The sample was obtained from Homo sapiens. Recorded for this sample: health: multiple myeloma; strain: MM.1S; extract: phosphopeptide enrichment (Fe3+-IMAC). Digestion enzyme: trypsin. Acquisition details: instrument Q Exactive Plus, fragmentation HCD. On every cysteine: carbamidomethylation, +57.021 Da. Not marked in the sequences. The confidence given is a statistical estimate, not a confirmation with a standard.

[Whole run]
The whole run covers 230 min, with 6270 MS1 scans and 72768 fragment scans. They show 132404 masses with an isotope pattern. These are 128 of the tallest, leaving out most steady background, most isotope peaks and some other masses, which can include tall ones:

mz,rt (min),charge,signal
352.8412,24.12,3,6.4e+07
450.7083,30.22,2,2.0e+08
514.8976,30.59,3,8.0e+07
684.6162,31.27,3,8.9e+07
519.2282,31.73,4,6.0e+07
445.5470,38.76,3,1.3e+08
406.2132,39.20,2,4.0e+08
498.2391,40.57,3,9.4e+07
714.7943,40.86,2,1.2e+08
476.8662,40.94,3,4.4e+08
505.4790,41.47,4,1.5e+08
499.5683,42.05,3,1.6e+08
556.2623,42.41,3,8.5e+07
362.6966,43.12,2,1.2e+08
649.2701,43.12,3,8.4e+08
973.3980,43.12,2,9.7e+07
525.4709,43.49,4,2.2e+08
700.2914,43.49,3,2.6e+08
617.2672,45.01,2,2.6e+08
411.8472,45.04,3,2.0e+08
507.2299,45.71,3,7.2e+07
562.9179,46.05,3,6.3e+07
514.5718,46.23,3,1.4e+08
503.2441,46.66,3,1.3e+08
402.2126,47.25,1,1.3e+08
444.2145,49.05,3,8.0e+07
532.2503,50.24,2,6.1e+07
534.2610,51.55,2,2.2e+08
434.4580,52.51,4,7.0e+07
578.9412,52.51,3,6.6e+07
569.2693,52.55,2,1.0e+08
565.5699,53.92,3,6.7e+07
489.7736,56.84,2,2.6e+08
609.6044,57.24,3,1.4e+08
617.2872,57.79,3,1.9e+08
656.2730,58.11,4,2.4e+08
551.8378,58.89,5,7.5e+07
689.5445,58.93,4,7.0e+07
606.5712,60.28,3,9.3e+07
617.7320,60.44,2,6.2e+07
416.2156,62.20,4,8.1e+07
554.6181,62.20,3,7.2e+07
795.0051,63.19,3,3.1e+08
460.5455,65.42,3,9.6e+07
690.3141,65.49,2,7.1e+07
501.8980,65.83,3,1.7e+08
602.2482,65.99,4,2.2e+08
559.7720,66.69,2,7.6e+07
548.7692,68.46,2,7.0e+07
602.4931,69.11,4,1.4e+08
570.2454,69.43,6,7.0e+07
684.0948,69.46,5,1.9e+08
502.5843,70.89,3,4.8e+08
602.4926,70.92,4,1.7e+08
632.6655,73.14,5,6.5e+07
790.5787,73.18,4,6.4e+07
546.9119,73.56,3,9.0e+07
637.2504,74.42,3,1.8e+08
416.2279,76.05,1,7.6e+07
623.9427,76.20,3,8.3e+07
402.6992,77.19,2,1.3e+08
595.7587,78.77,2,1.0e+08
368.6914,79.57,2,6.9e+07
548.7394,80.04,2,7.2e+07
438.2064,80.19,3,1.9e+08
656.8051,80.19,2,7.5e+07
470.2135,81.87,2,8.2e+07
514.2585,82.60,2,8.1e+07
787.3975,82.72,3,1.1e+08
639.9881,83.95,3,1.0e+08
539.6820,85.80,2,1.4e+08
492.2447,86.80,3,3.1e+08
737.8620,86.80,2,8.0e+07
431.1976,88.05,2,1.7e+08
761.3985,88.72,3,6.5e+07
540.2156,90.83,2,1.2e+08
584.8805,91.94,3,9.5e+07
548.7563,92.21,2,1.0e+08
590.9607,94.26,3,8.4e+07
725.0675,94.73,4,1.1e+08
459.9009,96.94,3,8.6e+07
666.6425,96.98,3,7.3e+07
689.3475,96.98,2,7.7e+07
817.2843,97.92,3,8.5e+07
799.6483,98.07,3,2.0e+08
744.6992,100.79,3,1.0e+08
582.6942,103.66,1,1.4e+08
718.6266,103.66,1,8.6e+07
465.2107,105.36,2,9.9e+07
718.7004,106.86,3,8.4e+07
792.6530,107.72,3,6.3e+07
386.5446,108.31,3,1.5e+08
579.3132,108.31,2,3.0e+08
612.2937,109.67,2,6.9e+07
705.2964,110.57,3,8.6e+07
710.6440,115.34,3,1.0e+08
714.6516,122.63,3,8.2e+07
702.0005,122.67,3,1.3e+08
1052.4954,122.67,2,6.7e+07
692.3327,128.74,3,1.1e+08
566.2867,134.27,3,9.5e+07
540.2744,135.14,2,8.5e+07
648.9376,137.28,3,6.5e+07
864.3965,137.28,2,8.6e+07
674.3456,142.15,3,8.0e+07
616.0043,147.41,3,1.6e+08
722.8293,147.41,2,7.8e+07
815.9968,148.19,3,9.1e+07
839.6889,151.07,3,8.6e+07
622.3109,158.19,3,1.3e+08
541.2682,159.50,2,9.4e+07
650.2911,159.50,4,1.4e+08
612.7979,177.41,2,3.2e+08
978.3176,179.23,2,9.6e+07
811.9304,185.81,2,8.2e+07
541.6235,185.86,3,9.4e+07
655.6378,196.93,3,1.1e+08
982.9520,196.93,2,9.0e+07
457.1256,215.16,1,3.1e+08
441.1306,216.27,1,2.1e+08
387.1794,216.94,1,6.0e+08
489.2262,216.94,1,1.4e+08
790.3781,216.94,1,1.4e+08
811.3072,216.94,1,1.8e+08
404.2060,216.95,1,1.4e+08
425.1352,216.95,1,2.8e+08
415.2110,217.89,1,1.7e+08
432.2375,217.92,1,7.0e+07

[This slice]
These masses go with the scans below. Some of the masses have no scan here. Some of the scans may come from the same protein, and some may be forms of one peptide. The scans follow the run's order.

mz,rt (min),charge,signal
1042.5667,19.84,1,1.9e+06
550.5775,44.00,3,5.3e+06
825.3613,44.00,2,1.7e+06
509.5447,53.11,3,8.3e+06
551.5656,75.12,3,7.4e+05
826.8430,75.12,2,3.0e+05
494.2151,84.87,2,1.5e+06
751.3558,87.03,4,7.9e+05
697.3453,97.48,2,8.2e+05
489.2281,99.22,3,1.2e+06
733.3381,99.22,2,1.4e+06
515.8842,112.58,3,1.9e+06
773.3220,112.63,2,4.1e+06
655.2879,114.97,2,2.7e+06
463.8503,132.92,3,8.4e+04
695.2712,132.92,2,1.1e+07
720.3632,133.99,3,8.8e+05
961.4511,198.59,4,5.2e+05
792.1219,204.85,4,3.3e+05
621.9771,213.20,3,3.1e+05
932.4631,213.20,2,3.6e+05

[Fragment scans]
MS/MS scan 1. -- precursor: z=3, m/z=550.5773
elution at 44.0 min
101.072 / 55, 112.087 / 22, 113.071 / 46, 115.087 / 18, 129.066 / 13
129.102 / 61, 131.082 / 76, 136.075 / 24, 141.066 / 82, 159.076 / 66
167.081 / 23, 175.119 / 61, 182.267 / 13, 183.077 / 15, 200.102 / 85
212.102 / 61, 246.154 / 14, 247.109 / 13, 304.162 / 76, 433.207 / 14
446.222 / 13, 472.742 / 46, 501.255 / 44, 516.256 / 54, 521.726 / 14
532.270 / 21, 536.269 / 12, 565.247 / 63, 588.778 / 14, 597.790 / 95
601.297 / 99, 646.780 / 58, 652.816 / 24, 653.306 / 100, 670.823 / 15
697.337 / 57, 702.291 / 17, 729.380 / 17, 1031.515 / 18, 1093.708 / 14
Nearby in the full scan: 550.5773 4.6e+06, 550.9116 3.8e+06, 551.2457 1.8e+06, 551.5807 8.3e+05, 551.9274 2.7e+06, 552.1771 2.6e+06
Peak assignments: 601.297 y5-H3PO4+, 597.790 y10-H3PO4++, 200.102 internal-AQ, 141.066 b2-H2O+, 131.082 a2+, 304.162 y2+, 159.076 b2+, 565.247 y9++, 175.119 y1+, 212.102 b3-H2O+, 646.780 y10++, 697.337 y12-H3PO4++, 101.072 Q immonium, 516.256 y9-H3PO4++, 472.742 y8-H3PO4++, 136.075 Y immonium, 112.087 R-NH3 immonium, 532.270 y4+, 1031.515 y9-H3PO4+, 702.291 y11-NH3++, 729.380 y6-H3PO4+, 433.207 y3+, 521.726 y8++
Candidate: GTAQYSSQKS(ph)VEER, near certain, 98%
From: Plakophilin-2 (PKP2, Q99959)

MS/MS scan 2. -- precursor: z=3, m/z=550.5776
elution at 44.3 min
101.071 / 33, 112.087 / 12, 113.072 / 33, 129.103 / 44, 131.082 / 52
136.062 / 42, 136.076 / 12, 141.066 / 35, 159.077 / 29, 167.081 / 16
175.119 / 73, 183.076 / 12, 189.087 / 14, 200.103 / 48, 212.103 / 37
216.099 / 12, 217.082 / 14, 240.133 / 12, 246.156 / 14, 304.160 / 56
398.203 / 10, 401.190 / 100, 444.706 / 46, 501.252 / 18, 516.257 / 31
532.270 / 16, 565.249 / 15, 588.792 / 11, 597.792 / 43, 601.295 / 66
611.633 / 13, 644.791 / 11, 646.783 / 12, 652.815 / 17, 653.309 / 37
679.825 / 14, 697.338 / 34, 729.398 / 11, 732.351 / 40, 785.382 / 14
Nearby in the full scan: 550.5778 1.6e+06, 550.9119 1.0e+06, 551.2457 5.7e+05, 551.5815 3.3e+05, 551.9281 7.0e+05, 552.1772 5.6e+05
Same precursor as scan 1 and at about the same time. Recurring here: scan 1's b2+, y1+, y2+, y4+, y9++ and y10++.
Peak assignments: 175.119 y1+, 601.295 y5-H3PO4+, 304.160 y2+, 131.082 a2+, 200.103 internal-AQ, 597.792 y10-H3PO4++, 212.103 b3-H2O+, 141.066 b2-H2O+, 697.338 y12-H3PO4++, 101.071 Q immonium, 516.257 y9-H3PO4++, 159.077 b2+, 532.270 y4+, 565.249 y9++, 112.087 R-NH3 immonium, 216.099 internal-SQ, 136.076 Y immonium, 646.783 y10++, 729.398 y6-H3PO4+
Candidate: GTAQYSSQKS(ph)VEER, very likely, 95%
From: Plakophilin-2 (PKP2, Q99959)

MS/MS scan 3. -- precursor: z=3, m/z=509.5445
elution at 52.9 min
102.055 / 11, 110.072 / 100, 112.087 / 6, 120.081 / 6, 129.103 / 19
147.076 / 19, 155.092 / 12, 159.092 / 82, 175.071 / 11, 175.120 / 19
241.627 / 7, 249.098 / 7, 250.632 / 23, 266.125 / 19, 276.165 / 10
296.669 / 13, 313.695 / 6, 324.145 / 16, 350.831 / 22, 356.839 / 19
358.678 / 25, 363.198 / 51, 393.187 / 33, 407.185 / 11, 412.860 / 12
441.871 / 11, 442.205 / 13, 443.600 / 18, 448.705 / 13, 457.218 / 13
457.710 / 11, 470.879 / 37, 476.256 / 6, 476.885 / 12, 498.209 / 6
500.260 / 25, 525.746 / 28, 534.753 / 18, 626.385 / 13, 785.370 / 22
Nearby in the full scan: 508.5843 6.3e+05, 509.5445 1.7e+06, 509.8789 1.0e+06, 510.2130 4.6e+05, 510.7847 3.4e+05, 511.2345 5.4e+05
Peak assignments: 110.072 H immonium, 159.092 W immonium, 363.198 y3+, 358.678 y6-H3PO4++, 500.260 y4+, 250.632 y4++, 175.120 y1+, 266.125 internal-HQ, 147.076 a2+, 534.753 y9-H3PO4++, 324.145 internal-WH, 476.885 parent-H3PO4+++, 175.071 b2+, 276.165 y2+, 241.627 y4-H2O++, 112.087 R-NH3 immonium, 498.209 b4+, 120.081 F immonium
Candidate: SSWHQSS(ph)FHSTR, likely, 75% / SSWHQS(ph)SFHSTR, long shot, 25%
From: Plakophilin-2 (PKP2, Q99959)

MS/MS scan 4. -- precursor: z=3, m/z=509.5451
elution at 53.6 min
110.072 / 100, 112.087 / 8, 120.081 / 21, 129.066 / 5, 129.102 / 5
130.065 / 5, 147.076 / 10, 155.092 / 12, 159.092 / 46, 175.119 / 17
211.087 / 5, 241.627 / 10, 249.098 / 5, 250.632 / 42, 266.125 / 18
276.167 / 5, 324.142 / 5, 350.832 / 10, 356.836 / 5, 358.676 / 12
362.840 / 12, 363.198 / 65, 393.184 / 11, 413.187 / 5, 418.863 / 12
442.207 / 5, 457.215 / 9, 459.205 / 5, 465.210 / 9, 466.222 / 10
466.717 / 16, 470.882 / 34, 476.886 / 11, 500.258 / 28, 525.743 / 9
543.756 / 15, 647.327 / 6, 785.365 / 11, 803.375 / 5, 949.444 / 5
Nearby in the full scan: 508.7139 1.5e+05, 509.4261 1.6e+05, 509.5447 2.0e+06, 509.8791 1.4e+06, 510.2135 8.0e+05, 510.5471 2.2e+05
Peak assignments: 110.072 H immonium, 363.198 y3+, 159.092 W immonium, 250.632 y4++, 500.258 y4+, 120.081 F immonium, 266.125 internal-HQ, 175.119 y1+, 466.717 y8-NH3++, 543.756 y9++, 358.676 y6-H2O++, 362.840 y9+++, 476.886 parent-H3PO4+++, 466.222 y8-H2O++, 241.627 y4-H2O++, 112.087 R-NH3 immonium, 647.327 y5+, 276.167 y2+, 803.375 y7-H2O+, 949.444 y8+
Candidate: S(ph)SWHQSSFHSTR, toss-up, 40% / SS(ph)WHQSSFHSTR, long shot, 35% / SSWHQSS(ph)FHSTR, long shot, 15%
From: Plakophilin-2 (PKP2, Q99959)

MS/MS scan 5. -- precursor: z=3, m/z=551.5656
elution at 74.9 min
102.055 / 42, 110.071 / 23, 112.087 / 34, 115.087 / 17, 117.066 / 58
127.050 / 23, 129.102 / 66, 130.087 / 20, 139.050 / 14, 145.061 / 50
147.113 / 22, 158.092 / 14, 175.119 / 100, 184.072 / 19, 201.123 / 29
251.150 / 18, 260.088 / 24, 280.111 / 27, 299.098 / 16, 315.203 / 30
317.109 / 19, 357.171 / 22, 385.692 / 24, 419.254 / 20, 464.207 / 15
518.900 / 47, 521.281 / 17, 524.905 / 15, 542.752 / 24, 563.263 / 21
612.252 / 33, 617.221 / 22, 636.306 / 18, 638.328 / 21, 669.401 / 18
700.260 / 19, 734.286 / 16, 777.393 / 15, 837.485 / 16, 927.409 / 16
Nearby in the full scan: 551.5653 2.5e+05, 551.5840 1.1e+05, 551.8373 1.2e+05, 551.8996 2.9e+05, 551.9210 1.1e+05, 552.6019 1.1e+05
Peak assignments: 129.102 y1-H2O+, 117.066 a2+, 145.061 b2+, 518.900 parent-H3PO4+++, 612.252 y11++, 315.203 y3+, 201.123 y2-NH3+, 260.088 internal-SGD, 110.071 H immonium, 127.050 b2-H2O+, 147.113 y1+, 563.263 y11-H3PO4++, 130.087 y1-NH3+, 184.072 b3-H2O+, 317.109 b4+, 636.306 y6-H3PO4+, 521.281 y5-H3PO4+, 299.098 b4-H2O+, 734.286 y6+
Candidate: GSGDISSDSIDHS(ph)PAK, very likely, 90%
From: Histone-lysine N-methyltransferase SUV39H2 (SUV39H2, Q9H5I1)

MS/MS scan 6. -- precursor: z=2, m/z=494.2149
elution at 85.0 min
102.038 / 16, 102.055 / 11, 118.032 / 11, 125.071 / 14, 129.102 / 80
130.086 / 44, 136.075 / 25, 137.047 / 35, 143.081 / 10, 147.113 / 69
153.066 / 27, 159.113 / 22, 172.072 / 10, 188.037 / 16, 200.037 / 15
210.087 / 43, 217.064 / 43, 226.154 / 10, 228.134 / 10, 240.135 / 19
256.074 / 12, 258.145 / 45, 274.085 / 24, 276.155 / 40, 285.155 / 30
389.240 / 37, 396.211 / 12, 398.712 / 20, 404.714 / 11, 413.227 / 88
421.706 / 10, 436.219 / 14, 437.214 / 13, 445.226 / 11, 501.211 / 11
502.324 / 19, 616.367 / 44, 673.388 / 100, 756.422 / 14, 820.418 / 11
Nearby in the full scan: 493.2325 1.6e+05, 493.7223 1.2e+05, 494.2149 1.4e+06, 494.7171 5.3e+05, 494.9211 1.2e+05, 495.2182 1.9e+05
Peak assignments: 673.388 y6+, 129.102 y1-H2O+, 147.113 y1+, 258.145 y2-H2O+, 130.086 y1-NH3+, 616.367 y5+, 217.064 b2-H3PO4+, 276.155 y2+, 389.240 y3+, 285.155 internal-GNL, 274.085 b3-H3PO4+, 502.324 y4+, 756.422 y7-CH4SO+, 102.055 E immonium, 820.418 y7+, 445.226 parent-H3PO4++, 501.211 b5-H3PO4+, 228.134 internal-NL, 172.072 internal-GN
Candidate: S(ph)M(ox)GNLLEK, near certain, 99%
From: Plakophilin-2 (PKP2, Q99959)

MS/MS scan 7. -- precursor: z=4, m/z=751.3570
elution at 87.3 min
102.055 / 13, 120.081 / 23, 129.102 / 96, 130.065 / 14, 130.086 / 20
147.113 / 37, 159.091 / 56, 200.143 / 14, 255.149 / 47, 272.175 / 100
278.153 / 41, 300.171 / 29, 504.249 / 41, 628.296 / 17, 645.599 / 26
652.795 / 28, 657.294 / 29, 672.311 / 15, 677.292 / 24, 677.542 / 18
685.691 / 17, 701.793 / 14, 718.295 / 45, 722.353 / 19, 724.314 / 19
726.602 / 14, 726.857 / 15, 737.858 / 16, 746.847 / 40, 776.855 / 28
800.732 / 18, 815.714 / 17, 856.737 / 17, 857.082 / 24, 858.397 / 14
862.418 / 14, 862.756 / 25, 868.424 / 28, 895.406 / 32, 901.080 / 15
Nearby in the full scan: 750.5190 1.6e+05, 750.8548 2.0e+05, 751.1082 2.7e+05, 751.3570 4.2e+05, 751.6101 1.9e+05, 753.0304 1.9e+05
Peak assignments: 272.175 a2+, 129.102 y1-H2O+, 159.091 W immonium, 504.249 y4+, 278.153 y2+, 147.113 y1+, 300.171 b2+, 776.855 y13++, 130.086 y1-NH3+, 901.080 y24+++, 858.397 y23+++, 102.055 E immonium
Candidate: WLQETSKDSSGTKPANKRPMSS(ph)PEMK picked at isotope +2, toss-up, 45% / WLQETSKDSSGTKPANKRPMS(ph)SPEMK picked at isotope +2, long shot, 10%
From: Host cell factor 1 (HCFC1, P51610), if the peptide is right

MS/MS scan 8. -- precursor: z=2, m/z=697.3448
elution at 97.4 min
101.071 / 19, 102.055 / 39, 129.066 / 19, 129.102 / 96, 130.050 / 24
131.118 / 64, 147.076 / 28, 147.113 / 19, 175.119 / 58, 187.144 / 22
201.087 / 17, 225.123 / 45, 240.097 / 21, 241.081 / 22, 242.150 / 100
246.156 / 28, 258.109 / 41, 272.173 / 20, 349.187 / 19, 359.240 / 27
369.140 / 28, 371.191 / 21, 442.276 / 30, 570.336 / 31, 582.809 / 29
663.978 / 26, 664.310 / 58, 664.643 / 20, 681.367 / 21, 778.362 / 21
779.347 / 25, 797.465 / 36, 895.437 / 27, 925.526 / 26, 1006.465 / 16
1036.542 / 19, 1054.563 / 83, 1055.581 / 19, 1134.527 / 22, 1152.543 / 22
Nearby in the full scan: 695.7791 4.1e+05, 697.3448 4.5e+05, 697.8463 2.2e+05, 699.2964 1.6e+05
Peak assignments: 242.150 b2+, 1054.563 y9-H3PO4+, 175.119 y1+, 225.123 b2-NH3+, 258.109 internal-QE, 102.055 E immonium, 797.465 y7-H3PO4+, 570.336 y5-H3PO4+, 442.276 y4-H3PO4+, 246.156 y2+, 359.240 y3+, 895.437 y7+, 925.526 y8-H3PO4+, 779.347 y6-NH3+, 1152.543 y9+, 1134.527 y9-H2O+, 240.097 internal-QE-H2O, 778.362 y6-H2O+, 371.191 b3+, 101.071 Q immonium, 1006.465 y8-NH3+
Candidate: IQEQVQQT(ph)LAR, near certain, 99%
From: Plakophilin-2 (PKP2, Q99959)

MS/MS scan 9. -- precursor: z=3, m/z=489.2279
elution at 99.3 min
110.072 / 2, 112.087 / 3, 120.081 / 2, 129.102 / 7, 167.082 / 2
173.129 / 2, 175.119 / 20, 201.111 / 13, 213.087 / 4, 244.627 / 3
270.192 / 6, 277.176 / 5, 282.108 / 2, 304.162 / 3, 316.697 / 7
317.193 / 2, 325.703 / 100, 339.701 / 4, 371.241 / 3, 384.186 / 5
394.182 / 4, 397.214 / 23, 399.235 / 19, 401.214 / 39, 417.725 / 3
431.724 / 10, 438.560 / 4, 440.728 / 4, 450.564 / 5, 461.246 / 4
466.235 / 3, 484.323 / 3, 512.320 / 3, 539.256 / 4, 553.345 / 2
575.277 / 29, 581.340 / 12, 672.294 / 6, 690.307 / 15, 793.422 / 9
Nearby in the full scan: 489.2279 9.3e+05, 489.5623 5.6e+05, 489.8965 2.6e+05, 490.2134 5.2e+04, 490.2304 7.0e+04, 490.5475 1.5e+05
Peak assignments: 401.214 y3+, 575.277 y5+, 397.214 b7-H3PO4++, 175.119 y1+, 399.235 b3+, 690.307 y6+, 201.111 y3++, 581.340 b5-H3PO4+, 793.422 b7-H3PO4+, 270.192 b2+, 672.294 y6-H2O+, 384.186 y3-NH3+, 339.701 b6-H3PO4++, 440.728 b8-H3PO4++, 213.087 internal-PD, 394.182 y7++, 304.162 y2+, 512.320 b4+, 371.241 a3+, 112.087 R-NH3 immonium, 484.323 a4+, 244.627 y4++
Candidate: RLEIS(ph)PDSSPER, near certain, 99%
From: Plakophilin-2 (PKP2, Q99959)

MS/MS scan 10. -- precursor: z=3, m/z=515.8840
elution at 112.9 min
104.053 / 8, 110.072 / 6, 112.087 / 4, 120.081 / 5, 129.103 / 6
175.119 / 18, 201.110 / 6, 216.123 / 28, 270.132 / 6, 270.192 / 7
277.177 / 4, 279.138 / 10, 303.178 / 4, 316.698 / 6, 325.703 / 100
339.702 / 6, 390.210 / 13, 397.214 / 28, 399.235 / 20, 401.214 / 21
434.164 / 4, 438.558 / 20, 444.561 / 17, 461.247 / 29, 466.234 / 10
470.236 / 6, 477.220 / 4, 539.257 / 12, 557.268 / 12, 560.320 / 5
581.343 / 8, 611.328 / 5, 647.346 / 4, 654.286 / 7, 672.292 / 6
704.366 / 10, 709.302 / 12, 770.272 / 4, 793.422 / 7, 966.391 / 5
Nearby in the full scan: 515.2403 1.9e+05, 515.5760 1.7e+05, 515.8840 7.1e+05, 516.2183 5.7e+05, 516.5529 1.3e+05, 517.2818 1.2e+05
Relative to scan 9, this peptide measures about 79.97 Da heavier. Recurring here: scan 9's b2+, b3+, y1+, y3+ and y3++. Moved by the same mass, divided by the ion's charge: that scan's y6+ to 770.272, y7++ to 434.164.
Peak assignments: 397.214 b7-H3PO4++, 401.214 y3+, 399.235 b3+, 175.119 y1+, 557.268 y5-H3PO4+, 279.138 y5-H3PO4++, 581.343 b5-H3PO4+, 793.422 b7-H3PO4+, 270.192 b2+, 672.292 y6-H3PO4+, 470.236 y4-H3PO4+, 201.110 y3++, 339.702 b6-H3PO4++, 112.087 R-NH3 immonium, 770.272 y6+, 434.164 y7++
Candidate: RLEIS(ph)PDSS(ph)PER, near certain, 98%
From: Plakophilin-2 (PKP2, Q99959)

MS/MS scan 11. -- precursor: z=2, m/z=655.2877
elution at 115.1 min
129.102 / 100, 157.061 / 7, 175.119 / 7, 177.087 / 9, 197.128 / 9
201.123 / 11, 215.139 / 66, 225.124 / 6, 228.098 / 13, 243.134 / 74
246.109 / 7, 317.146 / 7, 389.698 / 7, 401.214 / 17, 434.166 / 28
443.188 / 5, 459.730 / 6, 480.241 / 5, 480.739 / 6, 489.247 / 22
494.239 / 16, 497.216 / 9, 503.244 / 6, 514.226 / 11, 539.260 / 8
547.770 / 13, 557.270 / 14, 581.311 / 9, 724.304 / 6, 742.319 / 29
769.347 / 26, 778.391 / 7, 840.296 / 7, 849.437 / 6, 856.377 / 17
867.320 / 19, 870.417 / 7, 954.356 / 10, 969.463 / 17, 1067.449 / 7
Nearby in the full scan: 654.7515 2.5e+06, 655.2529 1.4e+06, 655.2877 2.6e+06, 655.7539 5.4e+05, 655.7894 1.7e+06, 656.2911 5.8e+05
Compared with scan 9, this peptide measures about 156.10 Da lighter. Recurring here: that scan's y1+ and y3+. Shifted by that mass: that scan's b3+ to 243.134 (b2+ here).
Peak assignments: 243.134 b2+, 215.139 a2+, 434.166 y7++, 769.347 y7-H3PO4+, 867.320 y7+, 856.377 y8-H3PO4+, 401.214 y3+, 969.463 y9-H3PO4+, 557.270 y5-H3PO4+, 201.123 internal-IS, 954.356 y8+, 175.119 y1+, 1067.449 y9+, 225.124 b2-H2O+
Candidate: LEISPDSS(ph)PER, likely, 75% / LEISPDS(ph)SPER, long shot, 20%
From: Plakophilin-2 (PKP2, Q99959)

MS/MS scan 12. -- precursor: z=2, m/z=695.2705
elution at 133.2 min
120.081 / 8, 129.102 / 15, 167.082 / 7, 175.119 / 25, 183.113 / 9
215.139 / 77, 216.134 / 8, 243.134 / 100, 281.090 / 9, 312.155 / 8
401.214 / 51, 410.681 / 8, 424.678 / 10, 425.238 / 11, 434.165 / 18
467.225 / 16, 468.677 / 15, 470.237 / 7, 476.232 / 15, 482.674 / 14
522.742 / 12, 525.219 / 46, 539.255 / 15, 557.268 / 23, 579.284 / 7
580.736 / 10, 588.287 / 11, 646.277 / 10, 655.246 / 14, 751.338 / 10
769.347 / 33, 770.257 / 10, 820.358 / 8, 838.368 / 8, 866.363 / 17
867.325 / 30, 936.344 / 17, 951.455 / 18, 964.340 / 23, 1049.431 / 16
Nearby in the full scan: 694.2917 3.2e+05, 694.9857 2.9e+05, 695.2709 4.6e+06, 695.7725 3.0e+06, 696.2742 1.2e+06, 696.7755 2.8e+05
Relative to scan 10, this peptide measures about 156.10 Da lighter. The peaks in common include that scan's y1+, y3+ and y7++. Shifted by that mass: that scan's b3+ to 243.134 (b2+ here).
Peak assignments: 243.134 b2+, 215.139 a2+, 401.214 y3+, 525.219 y9-H3PO4++, 769.347 y7-H3PO4+, 867.325 y7+, 175.119 y1+, 557.268 y5-H3PO4+, 434.165 y7++, 936.344 y8-H3PO4+, 1049.431 y9-H3PO4+, 468.677 y8-H3PO4++, 655.246 y5+, 425.238 b4-H3PO4+, 646.277 parent-H3PO4++, 281.090 internal-IS(ph), 470.237 y4-H3PO4+
Candidate: LEIS(ph)PDSS(ph)PER, very likely, 95%
From: Plakophilin-2 (PKP2, Q99959)

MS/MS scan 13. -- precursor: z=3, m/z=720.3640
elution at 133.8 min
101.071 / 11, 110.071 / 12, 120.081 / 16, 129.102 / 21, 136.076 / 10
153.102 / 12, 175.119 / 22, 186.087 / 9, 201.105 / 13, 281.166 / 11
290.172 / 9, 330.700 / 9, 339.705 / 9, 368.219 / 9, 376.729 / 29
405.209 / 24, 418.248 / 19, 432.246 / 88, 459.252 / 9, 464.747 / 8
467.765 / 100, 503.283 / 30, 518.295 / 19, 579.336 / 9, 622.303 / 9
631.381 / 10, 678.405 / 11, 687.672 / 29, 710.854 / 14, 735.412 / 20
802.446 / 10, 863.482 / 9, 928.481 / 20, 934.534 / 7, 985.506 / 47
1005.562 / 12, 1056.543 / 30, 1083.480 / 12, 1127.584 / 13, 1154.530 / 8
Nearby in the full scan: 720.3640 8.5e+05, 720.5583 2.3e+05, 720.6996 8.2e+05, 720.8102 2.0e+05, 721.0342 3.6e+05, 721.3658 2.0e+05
Peak assignments: 467.765 b9++, 432.246 b8++, 985.506 y10-H3PO4+, 1056.543 y11-H3PO4+, 503.283 b10++, 405.209 y3+, 175.119 y1+, 518.295 y4+, 1127.584 y12-H3PO4+, 1005.562 b10+, 1083.480 y10+, 110.071 H immonium, 281.166 b5-H2O++, 678.405 b6+, 101.071 Q immonium, 631.381 y5+, 802.446 y7+, 330.700 b6-H2O++, 579.336 b5+, 459.252 b9-NH3++, 368.219 b7++, 290.172 b5++, 339.705 b6++, 186.087 internal-GQ, 863.482 b8+, 464.747 y9-H3PO4++, 1154.530 y11+, 934.534 b9+
Candidate: RAHLTVGQAAAGGS(ph)GNLLTER, near certain, 99%
From: Plakophilin-2 (PKP2, Q99959)

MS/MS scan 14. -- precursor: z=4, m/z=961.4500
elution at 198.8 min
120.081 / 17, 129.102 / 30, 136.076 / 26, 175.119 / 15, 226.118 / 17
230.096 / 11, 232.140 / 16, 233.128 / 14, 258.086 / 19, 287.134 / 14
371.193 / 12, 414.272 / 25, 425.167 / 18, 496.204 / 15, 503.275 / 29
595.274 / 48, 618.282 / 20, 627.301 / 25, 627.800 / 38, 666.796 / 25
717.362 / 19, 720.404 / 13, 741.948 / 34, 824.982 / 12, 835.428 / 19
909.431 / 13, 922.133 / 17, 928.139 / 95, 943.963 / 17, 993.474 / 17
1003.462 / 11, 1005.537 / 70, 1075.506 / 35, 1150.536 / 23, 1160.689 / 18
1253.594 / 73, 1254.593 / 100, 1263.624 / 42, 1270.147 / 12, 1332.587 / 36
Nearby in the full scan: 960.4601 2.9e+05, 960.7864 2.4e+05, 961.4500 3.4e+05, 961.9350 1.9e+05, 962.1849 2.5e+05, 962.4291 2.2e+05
Peak assignments: 1005.537 y8+, 595.274 internal-PPDDAV, 1263.624 b11+, 129.102 y1-H2O+, 503.275 y8++, 136.076 Y immonium, 1150.536 b10+, 425.167 internal-PPDD, 943.963 y17-H3PO4++, 120.081 F immonium, 496.204 internal-PPDDA, 1003.462 b9+
Candidate: GTNVMVTHYFLPPDDAVPS(ph)DDDLGTVPDYNQLKK picked at isotope +1, toss-up, 50% / GTNVMVTHYFLPPDDAVPSDDDLGT(ph)VPDYNQLKK picked at isotope +1, long shot, 10%
From: Host cell factor 1 (HCFC1, P51610), if the peptide is right

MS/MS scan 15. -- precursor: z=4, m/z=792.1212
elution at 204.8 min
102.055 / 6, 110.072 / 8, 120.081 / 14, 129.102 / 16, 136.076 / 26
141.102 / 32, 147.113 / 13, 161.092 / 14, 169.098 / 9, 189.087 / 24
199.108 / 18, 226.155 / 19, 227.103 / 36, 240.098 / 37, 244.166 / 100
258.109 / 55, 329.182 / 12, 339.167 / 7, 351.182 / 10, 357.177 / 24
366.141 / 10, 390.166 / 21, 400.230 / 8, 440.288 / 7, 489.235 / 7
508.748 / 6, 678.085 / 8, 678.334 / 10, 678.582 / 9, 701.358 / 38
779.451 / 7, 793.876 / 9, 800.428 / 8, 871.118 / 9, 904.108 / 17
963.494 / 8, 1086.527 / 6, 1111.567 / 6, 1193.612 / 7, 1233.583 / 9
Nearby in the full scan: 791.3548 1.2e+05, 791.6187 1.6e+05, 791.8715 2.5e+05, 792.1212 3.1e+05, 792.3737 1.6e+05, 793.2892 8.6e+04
Peak assignments: 244.166 y2+, 258.109 b3-H3PO4+, 227.103 internal-PE, 136.076 Y immonium, 357.177 b4-H3PO4+, 189.087 b2+, 390.166 internal-PEY, 226.155 y2-H2O+, 199.108 internal-PE-CO, 129.102 y1-H2O+, 120.081 F immonium, 161.092 a2+, 147.113 y1+, 1233.583 y21-NH3++, 963.494 y17-H2O++, 110.072 H immonium, 779.451 y8-H3PO4+, 440.288 y4+, 489.235 internal-VPEY, 1111.567 y20-H3PO4++, 102.055 E immonium
Candidate: TSS(ph)VPEYVYNLHLVENDFVGGRS(ph)PVPK picked at isotope +2, toss-up, 40% / TSS(ph)VPEY(ph)VYNLHLVENDFVGGRSPVPK picked at isotope +2, long shot, 15% / TSS(ph)VPEYVY(ph)NLHLVENDFVGGRSPVPK picked at isotope +2, long shot, 10%
From: Plakophilin-2 (PKP2, Q99959), if the peptide is right

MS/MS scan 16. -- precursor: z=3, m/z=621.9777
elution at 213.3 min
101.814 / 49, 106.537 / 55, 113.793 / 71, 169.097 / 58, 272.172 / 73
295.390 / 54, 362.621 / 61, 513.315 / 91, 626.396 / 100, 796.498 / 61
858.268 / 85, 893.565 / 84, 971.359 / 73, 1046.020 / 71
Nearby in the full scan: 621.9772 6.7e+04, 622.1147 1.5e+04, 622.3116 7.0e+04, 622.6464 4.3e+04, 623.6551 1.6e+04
Peak assignments: 626.396 y5+, 513.315 y4+, 858.268 b8+, 893.565 y8+, 272.172 y2+, 971.359 b9+, 796.498 y7+, 169.097 internal-PA
Candidate: AS(ph)AVS(ph)PANLPAVLLQPR, very likely, 90%
From: Host cell factor 1 (HCFC1, P51610)

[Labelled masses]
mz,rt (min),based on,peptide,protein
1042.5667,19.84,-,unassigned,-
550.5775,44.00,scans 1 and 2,GTAQYSSQKS(ph)VEER,PKP2
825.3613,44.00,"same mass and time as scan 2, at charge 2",GTAQYSSQKS(ph)VEER,PKP2
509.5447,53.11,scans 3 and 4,SSWHQSS(ph)FHSTR (site uncertain),PKP2
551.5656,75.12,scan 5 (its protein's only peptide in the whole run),GSGDISSDSIDHS(ph)PAK,SUV39H2 (rests on one peptide)
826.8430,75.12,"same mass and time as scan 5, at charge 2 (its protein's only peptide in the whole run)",GSGDISSDSIDHS(ph)PAK,SUV39H2 (rests on one peptide)
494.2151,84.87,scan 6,S(ph)M(ox)GNLLEK,PKP2
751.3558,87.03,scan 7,WLQETSKDSSGTKPANKRPMSS(ph)PEMK picked at isotope +2 (only a guess),"HCFC1, if the peptide is right"
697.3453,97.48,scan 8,IQEQVQQT(ph)LAR,PKP2
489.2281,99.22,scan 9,RLEIS(ph)PDSSPER,PKP2
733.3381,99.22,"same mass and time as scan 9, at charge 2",RLEIS(ph)PDSSPER,PKP2
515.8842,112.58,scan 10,RLEIS(ph)PDSS(ph)PER,PKP2
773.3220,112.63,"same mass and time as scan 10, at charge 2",RLEIS(ph)PDSS(ph)PER,PKP2
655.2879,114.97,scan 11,LEISPDSS(ph)PER (site uncertain),PKP2
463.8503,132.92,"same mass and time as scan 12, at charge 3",LEIS(ph)PDSS(ph)PER,PKP2
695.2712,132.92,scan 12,LEIS(ph)PDSS(ph)PER,PKP2
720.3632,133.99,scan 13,RAHLTVGQAAAGGS(ph)GNLLTER,PKP2
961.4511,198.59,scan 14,GTNVMVTHYFLPPDDAVPS(ph)DDDLGTVPDYNQLKK picked at isotope +1 (uncertain),"HCFC1, if the peptide is right"
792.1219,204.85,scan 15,TSS(ph)VPEYVYNLHLVENDFVGGRS(ph)PVPK picked at isotope +2 (only a guess),"PKP2, if the peptide is right"
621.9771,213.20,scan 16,AS(ph)AVS(ph)PANLPAVLLQPR,HCFC1
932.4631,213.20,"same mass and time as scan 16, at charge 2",AS(ph)AVS(ph)PANLPAVLLQPR,HCFC1

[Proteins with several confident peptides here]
- Scans 1, 2, 3, 4, 6, 8, 9, 10, 11, 12 and 13: 7 peptides of Plakophilin-2 (PKP2, Q99959). These scans cover residues 56-66, 126-139, 147-158, 251-258, 288-299 and 316-336 of its 881 residues. Scan 15 may belong here too.